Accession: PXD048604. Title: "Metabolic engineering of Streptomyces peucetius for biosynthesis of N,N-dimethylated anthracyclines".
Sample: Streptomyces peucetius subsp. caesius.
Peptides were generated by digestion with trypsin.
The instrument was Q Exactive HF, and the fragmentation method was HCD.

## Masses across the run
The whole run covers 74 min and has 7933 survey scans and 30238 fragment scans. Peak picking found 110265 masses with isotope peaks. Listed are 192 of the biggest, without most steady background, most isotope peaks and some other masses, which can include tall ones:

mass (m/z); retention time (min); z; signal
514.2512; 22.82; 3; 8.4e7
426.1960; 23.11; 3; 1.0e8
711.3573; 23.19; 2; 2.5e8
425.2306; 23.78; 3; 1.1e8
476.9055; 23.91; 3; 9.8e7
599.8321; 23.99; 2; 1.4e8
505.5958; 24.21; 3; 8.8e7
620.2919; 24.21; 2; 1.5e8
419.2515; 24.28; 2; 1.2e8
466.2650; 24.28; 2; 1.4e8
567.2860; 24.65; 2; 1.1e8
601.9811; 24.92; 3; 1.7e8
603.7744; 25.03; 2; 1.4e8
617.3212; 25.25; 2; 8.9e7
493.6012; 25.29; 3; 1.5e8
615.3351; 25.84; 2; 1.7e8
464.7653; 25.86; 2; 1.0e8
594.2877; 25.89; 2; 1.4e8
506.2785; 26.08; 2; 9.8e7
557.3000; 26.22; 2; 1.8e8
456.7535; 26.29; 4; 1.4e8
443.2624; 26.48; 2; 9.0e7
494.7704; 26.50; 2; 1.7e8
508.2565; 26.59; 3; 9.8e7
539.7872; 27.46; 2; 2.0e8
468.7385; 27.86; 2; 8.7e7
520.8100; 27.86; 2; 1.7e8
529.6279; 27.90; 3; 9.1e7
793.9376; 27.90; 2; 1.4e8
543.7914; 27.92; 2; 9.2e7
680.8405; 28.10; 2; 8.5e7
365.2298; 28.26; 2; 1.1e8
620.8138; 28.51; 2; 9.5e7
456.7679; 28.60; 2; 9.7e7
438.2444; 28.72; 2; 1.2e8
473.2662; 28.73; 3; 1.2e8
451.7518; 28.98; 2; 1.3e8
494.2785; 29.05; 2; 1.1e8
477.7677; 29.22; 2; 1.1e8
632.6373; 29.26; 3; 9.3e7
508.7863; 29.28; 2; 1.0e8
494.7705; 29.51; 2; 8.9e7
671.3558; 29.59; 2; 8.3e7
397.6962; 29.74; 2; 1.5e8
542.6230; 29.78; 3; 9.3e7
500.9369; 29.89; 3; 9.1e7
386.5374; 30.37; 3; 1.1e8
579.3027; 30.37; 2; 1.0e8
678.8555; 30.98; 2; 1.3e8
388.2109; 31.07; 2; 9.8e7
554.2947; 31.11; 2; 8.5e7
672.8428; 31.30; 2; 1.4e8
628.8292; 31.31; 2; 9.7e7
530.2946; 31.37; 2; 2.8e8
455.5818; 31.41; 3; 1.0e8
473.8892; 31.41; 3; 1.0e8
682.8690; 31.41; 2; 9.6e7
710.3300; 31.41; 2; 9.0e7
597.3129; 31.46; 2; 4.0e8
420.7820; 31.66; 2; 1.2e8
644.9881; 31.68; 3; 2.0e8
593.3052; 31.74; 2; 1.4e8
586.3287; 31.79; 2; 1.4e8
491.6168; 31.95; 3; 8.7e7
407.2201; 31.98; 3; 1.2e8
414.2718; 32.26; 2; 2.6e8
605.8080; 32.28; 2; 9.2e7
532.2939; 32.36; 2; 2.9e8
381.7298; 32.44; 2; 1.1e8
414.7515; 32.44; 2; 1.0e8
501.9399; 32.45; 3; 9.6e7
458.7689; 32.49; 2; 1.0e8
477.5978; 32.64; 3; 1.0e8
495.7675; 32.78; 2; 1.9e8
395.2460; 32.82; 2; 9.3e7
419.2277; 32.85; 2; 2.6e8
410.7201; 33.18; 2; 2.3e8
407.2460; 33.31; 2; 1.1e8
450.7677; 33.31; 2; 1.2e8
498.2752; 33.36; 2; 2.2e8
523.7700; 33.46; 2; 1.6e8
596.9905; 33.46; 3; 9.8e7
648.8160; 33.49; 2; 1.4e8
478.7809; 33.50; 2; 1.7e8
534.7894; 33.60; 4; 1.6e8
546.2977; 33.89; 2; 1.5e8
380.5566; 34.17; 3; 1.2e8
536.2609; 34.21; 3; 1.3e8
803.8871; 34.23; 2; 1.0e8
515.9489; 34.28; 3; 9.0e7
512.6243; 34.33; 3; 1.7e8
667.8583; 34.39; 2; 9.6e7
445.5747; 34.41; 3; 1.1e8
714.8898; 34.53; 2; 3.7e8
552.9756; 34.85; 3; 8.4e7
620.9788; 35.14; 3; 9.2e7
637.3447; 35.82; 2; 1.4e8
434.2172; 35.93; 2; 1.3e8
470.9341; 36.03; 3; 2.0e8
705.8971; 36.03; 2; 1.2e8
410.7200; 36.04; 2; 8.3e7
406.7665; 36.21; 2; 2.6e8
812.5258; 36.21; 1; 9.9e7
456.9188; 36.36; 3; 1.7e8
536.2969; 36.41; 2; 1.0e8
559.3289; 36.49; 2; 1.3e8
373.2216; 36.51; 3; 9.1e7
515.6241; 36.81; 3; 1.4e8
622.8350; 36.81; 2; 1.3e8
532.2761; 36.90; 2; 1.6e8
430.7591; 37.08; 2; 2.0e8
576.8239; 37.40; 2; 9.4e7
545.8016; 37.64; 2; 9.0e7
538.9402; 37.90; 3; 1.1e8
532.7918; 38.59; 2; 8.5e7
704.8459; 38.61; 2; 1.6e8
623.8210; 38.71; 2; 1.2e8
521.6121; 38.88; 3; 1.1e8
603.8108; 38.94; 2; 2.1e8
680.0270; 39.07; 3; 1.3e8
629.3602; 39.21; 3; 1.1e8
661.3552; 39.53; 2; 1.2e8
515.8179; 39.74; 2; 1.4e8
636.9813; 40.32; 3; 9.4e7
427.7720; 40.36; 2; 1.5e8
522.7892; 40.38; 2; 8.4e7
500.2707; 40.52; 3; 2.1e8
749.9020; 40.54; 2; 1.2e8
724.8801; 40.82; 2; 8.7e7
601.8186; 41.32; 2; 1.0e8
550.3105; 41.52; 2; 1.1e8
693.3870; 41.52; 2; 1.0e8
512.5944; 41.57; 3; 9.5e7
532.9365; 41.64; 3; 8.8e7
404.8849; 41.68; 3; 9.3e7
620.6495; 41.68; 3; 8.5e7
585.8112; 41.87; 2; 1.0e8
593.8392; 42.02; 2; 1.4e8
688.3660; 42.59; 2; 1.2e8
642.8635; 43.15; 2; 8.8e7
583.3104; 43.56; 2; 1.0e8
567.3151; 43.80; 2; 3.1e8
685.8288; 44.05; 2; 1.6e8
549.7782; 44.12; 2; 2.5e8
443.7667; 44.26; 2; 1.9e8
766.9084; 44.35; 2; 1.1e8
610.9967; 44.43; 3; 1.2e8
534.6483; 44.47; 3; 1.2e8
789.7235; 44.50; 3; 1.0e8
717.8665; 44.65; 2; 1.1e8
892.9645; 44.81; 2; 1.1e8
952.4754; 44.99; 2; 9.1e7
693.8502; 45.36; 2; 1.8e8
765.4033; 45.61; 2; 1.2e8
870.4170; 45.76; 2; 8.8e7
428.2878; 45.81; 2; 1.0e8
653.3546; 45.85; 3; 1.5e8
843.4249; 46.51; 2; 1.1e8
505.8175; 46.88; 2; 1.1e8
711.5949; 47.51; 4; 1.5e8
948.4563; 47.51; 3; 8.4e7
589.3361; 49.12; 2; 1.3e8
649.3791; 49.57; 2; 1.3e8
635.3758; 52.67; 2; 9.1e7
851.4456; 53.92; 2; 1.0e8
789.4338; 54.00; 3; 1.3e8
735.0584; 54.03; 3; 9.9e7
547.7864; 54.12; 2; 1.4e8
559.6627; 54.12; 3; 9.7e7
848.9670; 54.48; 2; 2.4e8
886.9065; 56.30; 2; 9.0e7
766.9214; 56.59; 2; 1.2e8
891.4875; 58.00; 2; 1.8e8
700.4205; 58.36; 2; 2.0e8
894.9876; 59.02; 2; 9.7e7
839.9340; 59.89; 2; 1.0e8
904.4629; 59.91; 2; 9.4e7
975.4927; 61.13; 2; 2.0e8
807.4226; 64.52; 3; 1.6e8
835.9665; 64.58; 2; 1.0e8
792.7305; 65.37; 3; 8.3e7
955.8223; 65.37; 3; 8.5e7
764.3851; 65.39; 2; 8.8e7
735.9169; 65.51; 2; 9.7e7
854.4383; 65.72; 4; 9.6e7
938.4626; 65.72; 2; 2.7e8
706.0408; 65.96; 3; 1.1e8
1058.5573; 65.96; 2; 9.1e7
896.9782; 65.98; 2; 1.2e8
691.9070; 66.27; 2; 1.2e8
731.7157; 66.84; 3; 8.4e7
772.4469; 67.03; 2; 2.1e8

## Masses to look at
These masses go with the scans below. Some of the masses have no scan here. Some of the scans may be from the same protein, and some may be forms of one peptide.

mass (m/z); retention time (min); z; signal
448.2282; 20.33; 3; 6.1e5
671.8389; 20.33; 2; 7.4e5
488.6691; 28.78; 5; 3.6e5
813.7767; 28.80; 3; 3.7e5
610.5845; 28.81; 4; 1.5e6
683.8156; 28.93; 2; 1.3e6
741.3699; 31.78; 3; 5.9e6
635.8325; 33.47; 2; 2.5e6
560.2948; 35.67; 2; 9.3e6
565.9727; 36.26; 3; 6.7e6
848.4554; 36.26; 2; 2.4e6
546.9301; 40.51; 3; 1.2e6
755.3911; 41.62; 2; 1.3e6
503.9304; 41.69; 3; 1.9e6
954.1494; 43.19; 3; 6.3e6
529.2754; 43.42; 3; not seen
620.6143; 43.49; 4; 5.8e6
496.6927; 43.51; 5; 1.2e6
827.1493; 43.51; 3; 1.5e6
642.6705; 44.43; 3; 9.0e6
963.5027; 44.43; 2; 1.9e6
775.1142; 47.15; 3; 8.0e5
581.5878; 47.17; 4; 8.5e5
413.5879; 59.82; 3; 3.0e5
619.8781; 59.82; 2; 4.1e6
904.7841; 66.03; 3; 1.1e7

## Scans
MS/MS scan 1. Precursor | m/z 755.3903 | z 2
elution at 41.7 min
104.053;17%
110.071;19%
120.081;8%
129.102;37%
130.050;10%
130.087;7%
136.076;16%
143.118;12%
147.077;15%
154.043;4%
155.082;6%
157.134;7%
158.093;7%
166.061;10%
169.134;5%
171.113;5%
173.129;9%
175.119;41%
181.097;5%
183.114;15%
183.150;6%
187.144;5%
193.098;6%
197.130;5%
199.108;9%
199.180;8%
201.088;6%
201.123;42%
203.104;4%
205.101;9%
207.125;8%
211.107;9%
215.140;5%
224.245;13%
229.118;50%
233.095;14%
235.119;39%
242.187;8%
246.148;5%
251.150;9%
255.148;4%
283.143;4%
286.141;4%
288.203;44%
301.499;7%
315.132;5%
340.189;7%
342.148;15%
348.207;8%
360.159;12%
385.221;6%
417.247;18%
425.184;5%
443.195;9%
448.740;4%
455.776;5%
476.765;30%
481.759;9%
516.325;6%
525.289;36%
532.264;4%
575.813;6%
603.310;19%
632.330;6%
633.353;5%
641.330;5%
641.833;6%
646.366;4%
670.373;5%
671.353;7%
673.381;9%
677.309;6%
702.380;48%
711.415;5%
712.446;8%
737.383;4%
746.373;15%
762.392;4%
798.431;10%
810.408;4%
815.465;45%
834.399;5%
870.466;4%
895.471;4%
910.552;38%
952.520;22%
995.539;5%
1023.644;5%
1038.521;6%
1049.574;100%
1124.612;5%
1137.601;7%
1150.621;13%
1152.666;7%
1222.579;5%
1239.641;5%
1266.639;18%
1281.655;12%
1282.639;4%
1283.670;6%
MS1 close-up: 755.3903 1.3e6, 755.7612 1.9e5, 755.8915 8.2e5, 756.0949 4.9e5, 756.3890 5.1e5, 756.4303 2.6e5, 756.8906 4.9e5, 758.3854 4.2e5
ID: EVMTPHLVADEIR
Confidence in the match: confident
From: Lysine--tRNA ligase (lysS, A0ABY6I9K9)
Peak assignments:
104.053 imm(M)
110.071 imm(H)
143.118 int. VA-CO
158.093 y1-NH3
171.113 int. VA
175.119 y1
181.097 int. TP-H2O
199.108 int. TP
201.123 a2
205.101 int. MT-CO
207.125 int. PH-CO
211.107 b2-H2O
229.118 b2
233.095 int. MT
235.119 int. PH
251.150 int. HL
286.141 int. VAD
288.203 y2
342.148 b3-H2O
360.159 b3
417.247 y3
443.195 b4-H2O
476.765 y8²⁺
525.289 y9²⁺
575.813 y10²⁺
603.310 y5
632.330 y11-H2O²⁺
641.330 y11²⁺
641.833 y11²⁺ isotope
677.309 b6-H2O
702.380 y6
798.431 y7-NH3
815.465 y7
952.520 y8
1049.574 y9
1150.621 y10
1222.579 b11
1281.655 y11

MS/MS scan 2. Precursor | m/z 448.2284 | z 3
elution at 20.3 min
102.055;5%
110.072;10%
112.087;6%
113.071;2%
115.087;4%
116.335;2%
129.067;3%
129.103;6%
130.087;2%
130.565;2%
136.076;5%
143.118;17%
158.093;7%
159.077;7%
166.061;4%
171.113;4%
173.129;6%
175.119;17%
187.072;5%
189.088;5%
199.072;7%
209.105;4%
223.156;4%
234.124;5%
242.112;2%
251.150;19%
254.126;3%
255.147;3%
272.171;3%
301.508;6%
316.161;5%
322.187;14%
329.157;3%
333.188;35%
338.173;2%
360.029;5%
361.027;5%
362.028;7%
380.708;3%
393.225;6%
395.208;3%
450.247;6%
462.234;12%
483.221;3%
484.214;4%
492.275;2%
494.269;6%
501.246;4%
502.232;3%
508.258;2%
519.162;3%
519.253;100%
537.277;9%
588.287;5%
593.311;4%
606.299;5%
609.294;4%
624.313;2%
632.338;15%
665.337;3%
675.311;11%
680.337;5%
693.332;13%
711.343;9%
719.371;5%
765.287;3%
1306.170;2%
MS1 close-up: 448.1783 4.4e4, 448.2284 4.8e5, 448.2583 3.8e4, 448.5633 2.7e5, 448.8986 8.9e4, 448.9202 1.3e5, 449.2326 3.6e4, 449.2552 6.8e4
ID: LHAAGSSSLGEGTR
Confidence in the match: confident
Peak assignments:
102.055 imm(E)
110.072 imm(H)
112.087 imm(R-NH3)
129.067 int. AG
143.118 int. LG-CO
158.093 y1-NH3
159.077 int. GT
171.113 int. LG
175.119 y1
187.072 int. GE
209.105 int. HA
223.156 a2
251.150 b2
316.161 y3-NH3
322.187 b3
333.188 y3
393.225 b4
450.247 b5
462.234 y4
501.246 y5-H2O
502.232 y5-NH3
519.253 y5
537.277 b6
606.299 b7-H2O
624.313 b7
632.338 y6
693.332 b8-H2O
711.343 b8
719.371 y7

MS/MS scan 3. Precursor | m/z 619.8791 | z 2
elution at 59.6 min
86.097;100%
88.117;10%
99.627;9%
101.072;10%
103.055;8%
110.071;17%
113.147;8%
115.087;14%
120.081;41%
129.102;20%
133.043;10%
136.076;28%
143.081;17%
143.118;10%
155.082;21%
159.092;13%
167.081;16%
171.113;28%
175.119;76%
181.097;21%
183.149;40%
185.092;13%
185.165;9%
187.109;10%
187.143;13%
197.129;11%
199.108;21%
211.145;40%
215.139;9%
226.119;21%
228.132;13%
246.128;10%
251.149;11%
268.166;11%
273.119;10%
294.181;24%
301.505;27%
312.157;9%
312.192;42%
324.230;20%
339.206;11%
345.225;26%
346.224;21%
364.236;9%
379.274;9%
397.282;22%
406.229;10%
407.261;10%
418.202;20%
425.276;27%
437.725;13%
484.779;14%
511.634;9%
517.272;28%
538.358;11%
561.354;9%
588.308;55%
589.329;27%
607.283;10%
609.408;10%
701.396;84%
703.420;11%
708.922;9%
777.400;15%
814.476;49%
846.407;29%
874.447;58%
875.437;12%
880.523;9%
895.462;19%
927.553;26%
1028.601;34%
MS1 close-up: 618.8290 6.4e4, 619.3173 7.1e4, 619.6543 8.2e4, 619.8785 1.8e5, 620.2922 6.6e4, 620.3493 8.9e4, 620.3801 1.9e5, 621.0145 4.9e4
ID: LPTLLLAVGADR
Confidence in the match: confident
From: Lysine--tRNA ligase (lysS, A0ABY6I9K9)
Peak assignments:
86.097 imm(L/I)
143.118 int. AV-CO
171.113 int. AV
175.119 y1
181.097 int. PT-H2O
183.149 a2
187.143 int. TL-CO
197.129 int. TL-H2O
199.108 int. PT
211.145 b2
215.139 int. TL
228.132 int. AVG
273.119 y2-NH3
294.181 b3-H2O
312.192 b3
397.282 a4
407.261 b4-H2O
418.202 y4
425.276 b4
517.272 y5
538.358 b5
588.308 y6
701.396 y7
814.476 y8
927.553 y9
1028.601 y10

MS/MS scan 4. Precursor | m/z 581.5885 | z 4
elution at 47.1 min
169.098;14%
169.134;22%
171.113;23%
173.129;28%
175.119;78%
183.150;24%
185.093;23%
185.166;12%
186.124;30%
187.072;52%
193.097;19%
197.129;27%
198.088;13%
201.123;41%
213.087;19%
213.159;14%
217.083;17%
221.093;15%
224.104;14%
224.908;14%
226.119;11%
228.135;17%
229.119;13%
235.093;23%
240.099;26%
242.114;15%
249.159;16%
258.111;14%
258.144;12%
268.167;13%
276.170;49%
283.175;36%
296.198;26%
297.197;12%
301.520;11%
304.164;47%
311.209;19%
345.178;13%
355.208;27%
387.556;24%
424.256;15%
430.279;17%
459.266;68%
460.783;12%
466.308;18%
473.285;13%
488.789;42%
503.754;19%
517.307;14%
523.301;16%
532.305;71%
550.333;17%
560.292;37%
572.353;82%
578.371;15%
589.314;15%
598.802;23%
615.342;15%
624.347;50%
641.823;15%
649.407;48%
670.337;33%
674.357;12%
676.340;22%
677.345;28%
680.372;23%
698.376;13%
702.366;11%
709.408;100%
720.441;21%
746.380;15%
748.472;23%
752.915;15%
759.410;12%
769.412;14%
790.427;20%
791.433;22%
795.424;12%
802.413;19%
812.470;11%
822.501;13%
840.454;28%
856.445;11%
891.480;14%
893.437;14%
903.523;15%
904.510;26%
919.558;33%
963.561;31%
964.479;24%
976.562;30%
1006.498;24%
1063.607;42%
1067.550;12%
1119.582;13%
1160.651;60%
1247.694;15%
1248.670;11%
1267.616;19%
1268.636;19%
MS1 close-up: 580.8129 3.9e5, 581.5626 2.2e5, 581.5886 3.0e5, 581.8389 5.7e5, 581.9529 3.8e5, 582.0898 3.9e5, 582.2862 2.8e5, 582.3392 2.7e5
ID: APGKPVVVASGLSPSGPIHLGNLR
Confidence in the match: confident
From: Lysine--tRNA ligase (lysS, A0ABY6I9K9)
Peak assignments:
169.098 b2
175.119 y1
224.104 int. PSG-H2O
226.119 b3
242.114 int. PSG
258.144 int. VAS
268.167 int. GPI
283.175 int. PGK
296.198 int. PVV
345.178 int. SGLS
355.208 y6²⁺
387.556 y11³⁺
459.266 y4
473.285 b11-H2O²⁺
488.789 y9²⁺
523.301 y10-H2O²⁺
532.305 y10²⁺
550.333 b6
572.353 y5
578.371 int. PGKPVV
589.314 int. PSGPIH
615.342 y12-H2O²⁺
624.347 y12²⁺
649.407 b7
709.408 y6
748.472 b8
752.915 y15²⁺
822.501 y7
919.558 y8
963.561 b11
976.562 y9
1063.607 y10
1160.651 y11
1247.694 y12

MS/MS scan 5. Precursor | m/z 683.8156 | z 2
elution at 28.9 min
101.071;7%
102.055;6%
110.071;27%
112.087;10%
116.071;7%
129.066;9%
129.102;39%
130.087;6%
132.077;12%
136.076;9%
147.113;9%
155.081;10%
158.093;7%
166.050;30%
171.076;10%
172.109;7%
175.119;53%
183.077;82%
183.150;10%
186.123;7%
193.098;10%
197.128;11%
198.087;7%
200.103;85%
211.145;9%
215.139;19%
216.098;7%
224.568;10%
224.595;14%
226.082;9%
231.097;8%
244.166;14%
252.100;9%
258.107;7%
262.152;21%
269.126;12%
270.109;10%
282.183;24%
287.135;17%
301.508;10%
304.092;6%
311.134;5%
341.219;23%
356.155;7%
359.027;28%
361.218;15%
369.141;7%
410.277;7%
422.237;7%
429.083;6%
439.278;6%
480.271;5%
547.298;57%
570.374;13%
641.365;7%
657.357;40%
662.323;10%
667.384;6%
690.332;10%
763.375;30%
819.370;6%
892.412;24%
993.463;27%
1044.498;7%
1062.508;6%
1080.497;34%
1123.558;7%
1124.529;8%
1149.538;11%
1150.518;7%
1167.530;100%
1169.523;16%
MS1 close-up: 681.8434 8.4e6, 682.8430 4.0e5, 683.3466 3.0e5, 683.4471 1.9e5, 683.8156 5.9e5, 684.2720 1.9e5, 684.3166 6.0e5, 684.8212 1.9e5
ID: AQSSTETDWVSR
Confidence in the match: confident
From: Lysine--tRNA ligase (lysS, A0ABY6I9K9)
Peak assignments:
101.071 imm(Q)
102.055 imm(E)
112.087 imm(R-NH3)
158.093 y1-NH3
172.109 a2
175.119 y1
183.077 b2-NH3
198.087 int. QS-H2O
200.103 b2
216.098 int. QS
231.097 int. TE
262.152 y2
269.126 b3-H2O
270.109 b3-NH3
287.135 b3
356.155 b4-H2O
361.218 y3
547.298 y4
662.323 y5
763.375 y6
892.412 y7
993.463 y8
1080.497 y9
1167.530 y10

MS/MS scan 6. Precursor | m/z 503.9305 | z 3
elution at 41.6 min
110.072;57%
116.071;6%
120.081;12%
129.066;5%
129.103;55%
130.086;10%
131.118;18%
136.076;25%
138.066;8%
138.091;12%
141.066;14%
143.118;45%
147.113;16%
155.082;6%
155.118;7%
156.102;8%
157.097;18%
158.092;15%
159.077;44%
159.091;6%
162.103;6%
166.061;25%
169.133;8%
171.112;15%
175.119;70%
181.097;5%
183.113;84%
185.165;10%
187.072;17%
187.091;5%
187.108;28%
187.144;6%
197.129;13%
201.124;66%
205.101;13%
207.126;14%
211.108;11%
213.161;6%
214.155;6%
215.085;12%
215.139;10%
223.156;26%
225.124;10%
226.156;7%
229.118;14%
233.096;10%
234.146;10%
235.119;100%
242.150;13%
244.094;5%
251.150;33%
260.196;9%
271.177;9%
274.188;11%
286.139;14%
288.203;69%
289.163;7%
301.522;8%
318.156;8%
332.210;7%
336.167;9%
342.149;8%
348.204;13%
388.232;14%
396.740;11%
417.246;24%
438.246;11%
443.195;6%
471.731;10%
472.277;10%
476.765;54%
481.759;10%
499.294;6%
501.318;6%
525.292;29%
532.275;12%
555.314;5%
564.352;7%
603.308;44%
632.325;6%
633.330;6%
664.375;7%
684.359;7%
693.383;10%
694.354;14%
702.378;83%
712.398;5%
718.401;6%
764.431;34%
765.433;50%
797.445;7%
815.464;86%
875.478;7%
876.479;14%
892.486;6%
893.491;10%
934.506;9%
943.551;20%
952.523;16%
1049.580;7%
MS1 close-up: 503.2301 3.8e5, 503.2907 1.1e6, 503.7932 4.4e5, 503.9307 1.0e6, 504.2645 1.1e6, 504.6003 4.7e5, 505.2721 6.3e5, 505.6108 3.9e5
The same neutral mass as scan 1, in a different charge state and at about the same time. Shared peaks include scan 1's y3, y5, y6, y7, y8, y8²⁺, y9 and y9²⁺.
ID: EVMTPHLVADEIR
Confidence in the match: confident
From: Lysine--tRNA ligase (lysS, A0ABY6I9K9)
Peak assignments:
110.072 imm(H)
158.092 y1-NH3
175.119 y1
201.124 a2
211.108 b2-H2O
229.118 b2
271.177 y2-NH3
286.139 int. VAD
288.203 y2
318.156 int. TPH-H2O
336.167 int. TPH
342.149 b3-H2O
348.204 int. PHL
417.246 y3
443.195 b4-H2O
476.765 y8²⁺
525.292 y9²⁺
532.275 y4
603.308 y5
632.325 y11-H2O²⁺
702.378 y6
797.445 y7-H2O
815.464 y7
934.506 y8-H2O
952.523 y8
1049.580 y9

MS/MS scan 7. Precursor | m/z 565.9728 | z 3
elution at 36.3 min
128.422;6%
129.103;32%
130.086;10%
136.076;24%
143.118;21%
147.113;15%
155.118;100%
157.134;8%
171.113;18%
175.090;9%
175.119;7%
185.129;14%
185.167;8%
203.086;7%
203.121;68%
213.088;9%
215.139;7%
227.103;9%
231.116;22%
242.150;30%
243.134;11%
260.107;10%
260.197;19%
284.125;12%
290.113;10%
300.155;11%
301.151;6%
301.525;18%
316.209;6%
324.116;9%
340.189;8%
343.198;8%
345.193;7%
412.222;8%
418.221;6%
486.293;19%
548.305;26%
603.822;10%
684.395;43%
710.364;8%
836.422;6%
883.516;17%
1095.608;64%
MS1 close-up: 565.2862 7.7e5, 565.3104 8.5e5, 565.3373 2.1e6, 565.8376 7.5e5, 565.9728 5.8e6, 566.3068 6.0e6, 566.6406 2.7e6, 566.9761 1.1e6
ID: VMAGLEPDAKPTPELK
Confidence in the match: probable
From: Lysine--tRNA ligase (lysS, A0ABY6I9K9)
Peak assignments:
129.103 y1-H2O
130.086 y1-NH3
143.118 int. GL-CO
147.113 y1
171.113 int. GL
175.090 int. MA-CO
203.086 int. MA
203.121 a2
213.088 int. PD
215.139 int. LE-CO
227.103 int. EP
231.116 b2
242.150 int. AGL
243.134 int. LE
260.107 int. MAG
260.197 y2
284.125 int. PDA
300.155 int. GLE
340.189 int. LEP
412.222 int. PDAK
486.293 y4
548.305 y10²⁺
603.822 y11-H2O²⁺
684.395 y6
883.516 y8
1095.608 y10

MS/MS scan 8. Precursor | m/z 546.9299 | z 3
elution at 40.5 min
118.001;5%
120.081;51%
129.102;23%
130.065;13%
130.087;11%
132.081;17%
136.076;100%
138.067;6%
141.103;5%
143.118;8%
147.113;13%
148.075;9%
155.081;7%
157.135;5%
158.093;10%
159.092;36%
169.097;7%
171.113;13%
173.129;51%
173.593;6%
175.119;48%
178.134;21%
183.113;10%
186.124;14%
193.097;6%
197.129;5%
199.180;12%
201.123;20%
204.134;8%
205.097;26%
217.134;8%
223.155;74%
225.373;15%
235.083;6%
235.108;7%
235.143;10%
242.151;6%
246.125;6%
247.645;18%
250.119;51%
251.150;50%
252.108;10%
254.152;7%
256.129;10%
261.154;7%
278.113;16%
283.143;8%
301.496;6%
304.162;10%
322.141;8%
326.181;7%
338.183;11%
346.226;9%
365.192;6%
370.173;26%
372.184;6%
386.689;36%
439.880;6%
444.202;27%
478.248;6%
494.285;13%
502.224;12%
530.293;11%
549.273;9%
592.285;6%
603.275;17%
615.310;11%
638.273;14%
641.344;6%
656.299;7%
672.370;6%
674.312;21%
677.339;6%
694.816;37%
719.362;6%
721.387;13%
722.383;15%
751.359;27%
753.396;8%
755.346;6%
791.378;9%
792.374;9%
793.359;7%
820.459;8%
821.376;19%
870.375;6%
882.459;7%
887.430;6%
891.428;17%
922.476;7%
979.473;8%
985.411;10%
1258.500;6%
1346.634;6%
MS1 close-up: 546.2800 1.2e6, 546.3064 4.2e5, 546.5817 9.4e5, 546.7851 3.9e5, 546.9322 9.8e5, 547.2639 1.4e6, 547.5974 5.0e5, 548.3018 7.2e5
ID: HLISWDDYDRYR
Confidence in the match: confident
From: Lysine--tRNA ligase (lysS, A0ABY6I9K9)
Peak assignments:
136.076 imm(Y)
158.093 y1-NH3
159.092 imm(W)
175.119 y1
217.134 b4-H2O²⁺
223.155 a2
247.645 y3²⁺
251.150 b2
338.183 y2
346.226 b3-H2O
386.689 y5²⁺
444.202 y6²⁺
494.285 y3
592.285 y4-NH3
638.273 y9²⁺
694.816 y10²⁺
751.359 y11²⁺
755.346 y5-NH3
870.375 y6-NH3
985.411 y7-NH3
1258.500 y9-NH3

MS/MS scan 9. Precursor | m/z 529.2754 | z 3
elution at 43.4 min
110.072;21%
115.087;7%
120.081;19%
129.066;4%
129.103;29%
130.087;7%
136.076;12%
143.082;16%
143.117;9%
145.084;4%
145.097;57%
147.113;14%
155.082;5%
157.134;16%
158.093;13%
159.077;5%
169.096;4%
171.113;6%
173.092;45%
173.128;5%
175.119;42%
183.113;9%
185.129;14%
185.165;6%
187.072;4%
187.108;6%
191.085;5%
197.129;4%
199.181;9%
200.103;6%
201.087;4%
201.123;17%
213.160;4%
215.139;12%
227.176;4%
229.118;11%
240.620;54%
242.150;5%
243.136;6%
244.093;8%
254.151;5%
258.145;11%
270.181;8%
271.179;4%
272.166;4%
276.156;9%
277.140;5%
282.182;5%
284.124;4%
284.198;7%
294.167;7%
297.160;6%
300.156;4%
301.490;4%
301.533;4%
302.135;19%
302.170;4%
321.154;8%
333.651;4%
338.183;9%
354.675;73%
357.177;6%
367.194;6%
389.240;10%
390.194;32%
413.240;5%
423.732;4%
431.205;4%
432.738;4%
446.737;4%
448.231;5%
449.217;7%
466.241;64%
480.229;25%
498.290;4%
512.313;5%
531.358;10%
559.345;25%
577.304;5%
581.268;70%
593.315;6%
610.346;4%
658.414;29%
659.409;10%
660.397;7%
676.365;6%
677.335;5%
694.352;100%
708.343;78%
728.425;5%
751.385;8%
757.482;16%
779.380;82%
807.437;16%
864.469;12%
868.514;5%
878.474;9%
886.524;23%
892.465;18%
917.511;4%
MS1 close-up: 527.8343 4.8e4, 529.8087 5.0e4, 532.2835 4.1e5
ID: HRADIDAILDQYR
Confidence in the match: confident
From: Lysine--tRNA ligase (lysS, A0ABY6I9K9)
Peak assignments:
110.072 imm(H)
136.076 imm(Y)
157.134 int. AI-CO
158.093 y1-NH3
159.077 int. AD-CO
175.119 y1
185.129 int. AI
187.072 int. AD
199.181 int. IL-CO
201.123 int. DI-CO
227.176 int. IL
229.118 int. DI
240.620 b4²⁺
244.093 int. DQ
276.156 b2-H2O
277.140 b2-NH3
294.167 b2
297.160 b5²⁺
300.156 int. ADI
321.154 y2-NH3
338.183 y2
354.675 b6²⁺
357.177 int. LDQ
390.194 b7²⁺
413.240 int. IDAI
446.737 b8²⁺
448.231 y3-H2O
449.217 y3-NH3
466.241 y3
480.229 b4
581.268 y4
593.315 b5
694.352 y5
708.343 b6
751.385 a7
779.380 b7
807.437 y6
864.469 a8
878.474 y7
892.465 b8

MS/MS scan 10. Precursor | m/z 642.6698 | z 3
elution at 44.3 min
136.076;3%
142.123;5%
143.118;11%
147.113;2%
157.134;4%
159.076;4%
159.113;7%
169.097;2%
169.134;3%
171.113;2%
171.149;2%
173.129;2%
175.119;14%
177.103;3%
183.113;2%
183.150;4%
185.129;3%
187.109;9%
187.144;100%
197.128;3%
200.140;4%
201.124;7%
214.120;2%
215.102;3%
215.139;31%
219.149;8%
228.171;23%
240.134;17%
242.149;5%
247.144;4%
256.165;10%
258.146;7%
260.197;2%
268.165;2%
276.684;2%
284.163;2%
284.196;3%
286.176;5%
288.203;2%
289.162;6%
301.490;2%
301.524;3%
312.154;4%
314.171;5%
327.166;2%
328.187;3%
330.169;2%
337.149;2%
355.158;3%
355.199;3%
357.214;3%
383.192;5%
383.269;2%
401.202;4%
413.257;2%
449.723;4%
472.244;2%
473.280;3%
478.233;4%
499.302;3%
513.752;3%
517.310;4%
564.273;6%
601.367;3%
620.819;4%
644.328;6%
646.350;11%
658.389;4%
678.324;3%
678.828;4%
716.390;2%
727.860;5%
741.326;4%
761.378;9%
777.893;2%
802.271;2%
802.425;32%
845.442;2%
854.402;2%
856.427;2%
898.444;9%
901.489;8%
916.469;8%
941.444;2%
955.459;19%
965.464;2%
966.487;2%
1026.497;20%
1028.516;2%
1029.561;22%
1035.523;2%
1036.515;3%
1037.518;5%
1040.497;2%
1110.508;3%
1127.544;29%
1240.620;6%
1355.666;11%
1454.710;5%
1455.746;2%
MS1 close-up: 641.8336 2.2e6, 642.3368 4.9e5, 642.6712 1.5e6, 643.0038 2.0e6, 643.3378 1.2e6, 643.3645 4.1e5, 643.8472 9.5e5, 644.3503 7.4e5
ID: TLASVVDITAGHDEQTIR
Confidence in the match: confident
From: Lysine--tRNA ligase (lysS, A0ABY6I9K9)
Peak assignments:
157.134 int. LA-CO
159.076 int. AS
159.113 int. SV-CO
169.097 int. SV-H2O
175.119 y1
185.129 int. LA
187.109 int. SV
187.144 a2
197.128 b2-H2O
215.102 int. VD
215.139 b2
240.134 int. ASV-H2O
258.146 int. ASV
268.165 b3-H2O
286.176 b3
288.203 y2
314.171 int. VVD
328.187 int. VDI
355.199 b4-H2O
357.214 int. ASVV
401.202 int. SVVD
449.723 y7²⁺
472.244 int. EQTI
478.233 y8²⁺
499.302 y4-H2O
513.752 y9²⁺
517.310 y4
564.273 y10²⁺
620.819 y11²⁺
646.350 y5
678.324 y12²⁺
678.828 y12²⁺ isotope
727.860 y13²⁺
761.378 y6
856.427 y16²⁺
898.444 y7
955.459 y8
1026.497 y9
1110.508 y10-NH3
1127.544 y10
1240.620 y11
1355.666 y12
1454.710 y13

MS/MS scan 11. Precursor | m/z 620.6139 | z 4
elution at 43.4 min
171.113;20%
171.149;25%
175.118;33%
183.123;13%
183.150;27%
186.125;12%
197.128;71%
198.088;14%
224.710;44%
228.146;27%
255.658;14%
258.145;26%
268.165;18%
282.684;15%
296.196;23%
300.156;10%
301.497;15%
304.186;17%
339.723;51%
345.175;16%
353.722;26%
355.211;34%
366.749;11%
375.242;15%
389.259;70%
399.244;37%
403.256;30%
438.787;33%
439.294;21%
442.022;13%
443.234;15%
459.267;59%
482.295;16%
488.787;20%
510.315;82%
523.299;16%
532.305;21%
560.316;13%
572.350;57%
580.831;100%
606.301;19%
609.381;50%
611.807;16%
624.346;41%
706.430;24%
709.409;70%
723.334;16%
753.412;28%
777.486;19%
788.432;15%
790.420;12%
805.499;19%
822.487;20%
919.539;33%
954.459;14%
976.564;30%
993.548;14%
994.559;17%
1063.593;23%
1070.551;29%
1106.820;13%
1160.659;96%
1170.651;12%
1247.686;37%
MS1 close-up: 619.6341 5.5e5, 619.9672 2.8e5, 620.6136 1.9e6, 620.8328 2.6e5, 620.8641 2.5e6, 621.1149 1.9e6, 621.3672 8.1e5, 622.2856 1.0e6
Against scan 4, this peptide measures about 156.10 Da heavier. Shared peaks include that scan's y8, y9, y9²⁺, y10, y10²⁺, y11, y12 and y12²⁺. Shifted by that mass: that scan's b6 to 706.430 (b7 here), b7 to 805.499 (b8 here).
ID: RAPGKPVVVASGLSPSGPIHLGNLR
Confidence in the match: confident
From: Lysine--tRNA ligase (lysS, A0ABY6I9K9)
Peak assignments:
171.113 int. VA
175.118 y1
186.125 int. GK
197.128 int. PV
228.146 b2
255.658 b5²⁺
258.145 int. VAS
268.165 int. GPI
296.196 int. PVV
304.186 b6²⁺
345.175 int. SGLS
353.722 b7²⁺
355.211 y6²⁺
403.256 b8²⁺
459.267 y4
488.787 y9²⁺
510.315 b5
523.299 y10-H2O²⁺
532.305 y10²⁺
572.350 y5
580.831 y11²⁺
624.346 y12²⁺
706.430 b7
709.409 y6
788.432 y16²⁺
805.499 b8
822.487 y7
919.539 y8
976.564 y9
1063.593 y10
1160.659 y11
1247.686 y12

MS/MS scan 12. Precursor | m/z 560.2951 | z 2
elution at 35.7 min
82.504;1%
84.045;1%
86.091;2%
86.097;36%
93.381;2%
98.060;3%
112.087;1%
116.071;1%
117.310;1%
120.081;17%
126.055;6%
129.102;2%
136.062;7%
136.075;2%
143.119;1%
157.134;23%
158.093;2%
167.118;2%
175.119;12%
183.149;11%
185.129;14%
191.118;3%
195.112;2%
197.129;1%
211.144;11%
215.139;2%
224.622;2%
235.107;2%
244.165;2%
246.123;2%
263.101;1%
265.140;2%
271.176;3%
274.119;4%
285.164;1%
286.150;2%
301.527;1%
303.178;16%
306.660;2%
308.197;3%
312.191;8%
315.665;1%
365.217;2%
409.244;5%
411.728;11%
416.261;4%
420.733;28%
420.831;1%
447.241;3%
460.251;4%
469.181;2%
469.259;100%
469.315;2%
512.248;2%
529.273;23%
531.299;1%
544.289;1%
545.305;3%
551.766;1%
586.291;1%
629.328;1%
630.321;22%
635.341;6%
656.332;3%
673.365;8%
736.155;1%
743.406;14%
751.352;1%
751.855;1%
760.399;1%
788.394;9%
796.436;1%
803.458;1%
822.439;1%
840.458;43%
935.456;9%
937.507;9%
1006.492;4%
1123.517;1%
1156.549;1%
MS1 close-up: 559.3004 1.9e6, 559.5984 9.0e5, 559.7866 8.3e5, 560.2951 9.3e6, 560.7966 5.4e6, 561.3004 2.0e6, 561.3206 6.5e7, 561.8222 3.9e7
ID: IAFDQEIQR
Confidence in the match: confident
From: Lysine--tRNA ligase (lysS, A0ABY6I9K9)
Peak assignments:
84.045 imm(E-H2O)
86.097 imm(L/I)
112.087 imm(R-NH3)
120.081 imm(F)
157.134 a2
158.093 y1-NH3
167.118 b2-H2O
175.119 y1
185.129 b2
286.150 y2-NH3
303.178 y2
416.261 y3
545.305 y4
656.332 y5-NH3
673.365 y5
788.394 y6
935.456 y7
1006.492 y8

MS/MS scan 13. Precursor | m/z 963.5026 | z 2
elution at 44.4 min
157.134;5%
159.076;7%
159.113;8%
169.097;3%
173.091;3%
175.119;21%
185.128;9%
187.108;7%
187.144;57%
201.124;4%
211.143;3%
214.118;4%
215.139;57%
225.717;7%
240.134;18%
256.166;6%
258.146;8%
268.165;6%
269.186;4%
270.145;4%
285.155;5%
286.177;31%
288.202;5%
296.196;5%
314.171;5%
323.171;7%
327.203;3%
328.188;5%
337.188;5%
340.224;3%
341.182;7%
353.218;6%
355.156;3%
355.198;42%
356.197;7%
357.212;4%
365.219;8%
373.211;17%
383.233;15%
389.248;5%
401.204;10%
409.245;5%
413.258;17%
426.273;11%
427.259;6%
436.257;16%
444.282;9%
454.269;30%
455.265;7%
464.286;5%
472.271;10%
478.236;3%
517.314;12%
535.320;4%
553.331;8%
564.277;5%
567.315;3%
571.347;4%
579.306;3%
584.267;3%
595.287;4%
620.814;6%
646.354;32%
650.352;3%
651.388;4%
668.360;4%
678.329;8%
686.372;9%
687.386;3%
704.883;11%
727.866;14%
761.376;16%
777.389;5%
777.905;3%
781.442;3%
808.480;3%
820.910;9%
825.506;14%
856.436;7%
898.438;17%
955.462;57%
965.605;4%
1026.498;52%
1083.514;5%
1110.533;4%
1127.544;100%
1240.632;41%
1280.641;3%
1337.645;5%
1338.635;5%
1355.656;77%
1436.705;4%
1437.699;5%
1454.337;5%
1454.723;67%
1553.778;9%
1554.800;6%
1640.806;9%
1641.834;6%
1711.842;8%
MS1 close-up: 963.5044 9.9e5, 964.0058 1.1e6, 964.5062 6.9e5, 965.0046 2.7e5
The same neutral mass as scan 10, at another charge and at about the same time. Recurring here: scan 10's y10²⁺, y11, y11²⁺, y12, y12²⁺, y13, y13²⁺ and y16²⁺.
ID: TLASVVDITAGHDEQTIR
Confidence in the match: confident
From: Lysine--tRNA ligase (lysS, A0ABY6I9K9)
Peak assignments:
157.134 int. LA-CO
159.076 int. AS
159.113 int. SV-CO
169.097 int. SV-H2O
173.091 int. TA
175.119 y1
185.128 int. LA
187.108 int. SV
187.144 a2
215.139 b2
240.134 int. ASV-H2O
258.146 int. ASV
268.165 b3-H2O
286.177 b3
288.202 y2
314.171 int. VVD
328.188 int. VDI
355.198 b4-H2O
357.212 int. ASVV
373.211 b4
389.248 y3
401.204 int. SVVD
444.282 a5
454.269 b5-H2O
472.271 b5
517.314 y4
553.331 b6-H2O
564.277 y10²⁺
571.347 b6
620.814 y11²⁺
646.354 y5
668.360 b7-H2O
678.329 y12²⁺
686.372 b7
727.866 y13²⁺
761.376 y6
777.389 y14²⁺
781.442 b8-H2O
820.910 y15²⁺
856.436 y16²⁺
898.438 y7
955.462 y8
1026.498 y9
1110.533 y10-NH3
1127.544 y10
1240.632 y11
1280.641 b13
1337.645 y12-H2O
1338.635 y12-NH3
1355.656 y12
1436.705 y13-H2O
1437.699 y13-NH3
1454.723 y13
1553.778 y14
1640.806 y15
1711.842 y16

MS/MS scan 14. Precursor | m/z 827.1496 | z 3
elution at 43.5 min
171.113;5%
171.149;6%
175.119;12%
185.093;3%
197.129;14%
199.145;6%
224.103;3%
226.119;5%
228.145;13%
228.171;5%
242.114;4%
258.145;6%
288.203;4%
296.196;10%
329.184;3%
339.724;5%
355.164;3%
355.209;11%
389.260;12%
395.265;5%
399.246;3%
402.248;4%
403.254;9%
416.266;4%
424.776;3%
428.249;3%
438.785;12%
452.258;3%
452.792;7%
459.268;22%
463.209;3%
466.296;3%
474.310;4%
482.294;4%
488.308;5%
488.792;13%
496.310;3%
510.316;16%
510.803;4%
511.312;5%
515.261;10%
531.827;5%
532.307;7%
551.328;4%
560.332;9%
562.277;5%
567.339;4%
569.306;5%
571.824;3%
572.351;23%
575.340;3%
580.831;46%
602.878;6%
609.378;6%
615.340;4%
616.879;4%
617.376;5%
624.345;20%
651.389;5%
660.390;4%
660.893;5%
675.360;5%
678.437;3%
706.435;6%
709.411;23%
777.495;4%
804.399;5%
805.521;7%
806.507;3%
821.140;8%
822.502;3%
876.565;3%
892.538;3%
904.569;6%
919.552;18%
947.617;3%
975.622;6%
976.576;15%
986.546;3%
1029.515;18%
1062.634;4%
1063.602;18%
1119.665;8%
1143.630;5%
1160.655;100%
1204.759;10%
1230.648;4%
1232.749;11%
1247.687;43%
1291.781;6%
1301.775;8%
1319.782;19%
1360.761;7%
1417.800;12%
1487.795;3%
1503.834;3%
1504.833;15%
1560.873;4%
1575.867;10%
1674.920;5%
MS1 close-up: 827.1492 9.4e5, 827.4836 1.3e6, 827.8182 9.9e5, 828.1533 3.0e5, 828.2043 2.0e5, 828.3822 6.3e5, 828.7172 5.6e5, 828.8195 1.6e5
Same neutral mass as scan 11, in a different charge state and at about the same time. Shared peaks include that scan's y9, y9²⁺, y10, y10²⁺, y11, y11²⁺, y12 and y12²⁺.
ID: RAPGKPVVVASGLSPSGPIHLGNLR
Confidence in the match: confident
From: Lysine--tRNA ligase (lysS, A0ABY6I9K9)
Peak assignments:
171.113 int. VA
171.149 int. VV-CO
175.119 y1
185.093 int. SP
197.129 int. PV
199.145 int. VV
224.103 int. PSG-H2O
226.119 int. APG
228.145 b2
242.114 int. PSG
258.145 int. VAS
288.203 y2
296.196 int. PVV
329.184 int. ASGL
355.209 y6²⁺
395.265 int. PVVV
402.248 y3
403.254 b8²⁺
452.792 b9²⁺
459.268 y4
488.308 b10²⁺
488.792 y9²⁺
510.316 b5
531.827 b11²⁺
532.307 y10²⁺
551.328 b12-H2O²⁺
560.332 b12²⁺
571.824 y11-H2O²⁺
572.351 y5
580.831 y11²⁺
615.340 y12-H2O²⁺
616.879 b13²⁺
617.376 b13²⁺ isotope
624.345 y12²⁺
651.389 b14-H2O²⁺
660.390 b14²⁺
660.893 b14²⁺ isotope
678.437 a7
706.435 b7
709.411 y6
821.140 p-H2O³⁺
822.502 y7
904.569 b9
919.552 y8
947.617 a10
975.622 b10
976.576 y9
1062.634 b11
1063.602 y10
1119.665 b12
1143.630 y11-NH3
1160.655 y11
1204.759 a13
1230.648 y12-NH3
1232.749 b13
1247.687 y12
1291.781 a14
1301.775 b14-H2O
1319.782 b14
1360.761 y13
1417.800 y14
1487.795 y15-NH3
1504.833 y15
1560.873 b17
1575.867 y16
1674.920 y17

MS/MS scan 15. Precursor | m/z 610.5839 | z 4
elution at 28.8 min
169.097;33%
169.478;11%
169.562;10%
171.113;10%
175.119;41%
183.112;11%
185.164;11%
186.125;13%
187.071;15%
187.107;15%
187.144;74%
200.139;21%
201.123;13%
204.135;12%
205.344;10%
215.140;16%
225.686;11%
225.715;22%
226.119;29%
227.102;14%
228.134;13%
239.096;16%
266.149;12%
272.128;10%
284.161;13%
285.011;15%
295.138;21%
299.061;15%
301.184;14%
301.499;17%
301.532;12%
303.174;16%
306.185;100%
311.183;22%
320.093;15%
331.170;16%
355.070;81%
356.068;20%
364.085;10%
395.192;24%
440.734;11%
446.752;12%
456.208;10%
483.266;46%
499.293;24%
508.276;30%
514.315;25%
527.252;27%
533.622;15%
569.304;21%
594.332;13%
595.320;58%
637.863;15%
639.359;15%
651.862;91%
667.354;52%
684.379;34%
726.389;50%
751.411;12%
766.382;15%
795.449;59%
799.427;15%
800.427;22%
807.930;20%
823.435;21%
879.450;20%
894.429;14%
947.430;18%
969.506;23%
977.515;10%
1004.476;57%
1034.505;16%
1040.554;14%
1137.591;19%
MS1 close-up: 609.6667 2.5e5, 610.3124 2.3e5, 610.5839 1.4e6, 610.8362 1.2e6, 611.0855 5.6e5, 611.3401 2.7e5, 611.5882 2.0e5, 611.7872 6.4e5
ID: RSSPPAAKPPAELPAGSVDPGRPGK
Confidence in the match: confident
Peak assignments:
186.125 y2-H2O
187.107 y2-NH3
204.135 y2
226.119 int. PAG
266.149 int. PPA
284.161 y3-NH3
301.184 y3
303.174 a3
306.185 y6²⁺
311.183 int. PGR
331.170 b3
395.192 int. PPAE
446.752 b9²⁺
508.276 int. PPAEL
514.315 y5
569.304 y12²⁺
594.332 y6-NH3
595.320 b12²⁺
639.359 a7
651.862 b13²⁺
667.354 b7
726.389 y7
795.449 b8
799.427 b17-NH3²⁺
807.930 b17²⁺
969.506 y10
1040.554 y11
1137.591 y12

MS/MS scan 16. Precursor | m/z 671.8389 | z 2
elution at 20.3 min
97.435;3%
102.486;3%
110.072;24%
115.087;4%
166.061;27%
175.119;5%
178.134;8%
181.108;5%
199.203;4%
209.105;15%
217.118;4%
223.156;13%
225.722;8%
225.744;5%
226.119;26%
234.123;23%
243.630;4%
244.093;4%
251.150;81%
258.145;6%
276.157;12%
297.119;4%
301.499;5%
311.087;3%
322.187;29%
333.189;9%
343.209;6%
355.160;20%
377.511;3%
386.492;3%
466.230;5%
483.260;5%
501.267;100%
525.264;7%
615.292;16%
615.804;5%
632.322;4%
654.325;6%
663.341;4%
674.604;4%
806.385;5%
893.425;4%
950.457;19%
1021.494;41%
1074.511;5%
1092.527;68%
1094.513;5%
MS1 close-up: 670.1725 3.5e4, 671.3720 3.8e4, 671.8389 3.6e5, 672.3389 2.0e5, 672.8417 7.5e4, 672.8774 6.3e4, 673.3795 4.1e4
Same neutral mass as scan 2, in a different charge state and at about the same time. The peaks in common include scan 2's b2, b3, y1 and y3.
ID: LHAAGSSSLGEGTR
Confidence in the match: confident
Peak assignments:
110.072 imm(H)
175.119 y1
181.108 int. HA-CO
209.105 int. HA
223.156 a2
244.093 int. GEG
251.150 b2
258.145 int. SLG
322.187 b3
333.189 y3
615.292 y13²⁺
893.425 y9
950.457 y10
1021.494 y11
1074.511 y12-H2O
1092.527 y12

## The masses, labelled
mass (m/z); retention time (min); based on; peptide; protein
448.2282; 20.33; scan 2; LHAAGSSSLGEGTR; -
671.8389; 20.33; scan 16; LHAAGSSSLGEGTR; -
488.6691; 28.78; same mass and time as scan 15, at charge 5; RSSPPAAKPPAELPAGSVDPGRPGK; -
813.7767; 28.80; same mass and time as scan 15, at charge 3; RSSPPAAKPPAELPAGSVDPGRPGK; -
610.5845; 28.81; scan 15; RSSPPAAKPPAELPAGSVDPGRPGK; -
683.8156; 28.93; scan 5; AQSSTETDWVSR; lysS
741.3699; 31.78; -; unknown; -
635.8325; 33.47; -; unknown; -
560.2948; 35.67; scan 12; IAFDQEIQR; lysS
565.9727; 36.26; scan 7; VMAGLEPDAKPTPELK; lysS
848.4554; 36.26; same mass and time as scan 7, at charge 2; VMAGLEPDAKPTPELK; lysS
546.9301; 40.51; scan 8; HLISWDDYDRYR; lysS
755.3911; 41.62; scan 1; EVMTPHLVADEIR; lysS
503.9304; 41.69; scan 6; EVMTPHLVADEIR; lysS
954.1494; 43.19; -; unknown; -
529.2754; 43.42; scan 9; HRADIDAILDQYR; lysS
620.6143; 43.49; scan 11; RAPGKPVVVASGLSPSGPIHLGNLR; lysS
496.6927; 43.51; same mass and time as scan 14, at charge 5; RAPGKPVVVASGLSPSGPIHLGNLR; lysS
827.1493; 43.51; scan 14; RAPGKPVVVASGLSPSGPIHLGNLR; lysS
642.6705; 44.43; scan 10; TLASVVDITAGHDEQTIR; lysS
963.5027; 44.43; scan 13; TLASVVDITAGHDEQTIR; lysS
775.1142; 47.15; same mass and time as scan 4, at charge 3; APGKPVVVASGLSPSGPIHLGNLR; lysS
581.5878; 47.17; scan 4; APGKPVVVASGLSPSGPIHLGNLR; lysS
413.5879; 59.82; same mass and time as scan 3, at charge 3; LPTLLLAVGADR; lysS
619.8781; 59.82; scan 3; LPTLLLAVGADR; lysS
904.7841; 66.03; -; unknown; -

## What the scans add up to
- Scans 1, 3, 4, 5, 6, 7, 8, 9, 10, 11, 12, 13 and 14: 10 peptides of Lysine--tRNA ligase (lysS, A0ABY6I9K9). These scans cover residues 5-16, 28-65, 73-84, 162-174, 363-371, 418-435, 521-536 and 559-570 of its 577 residues.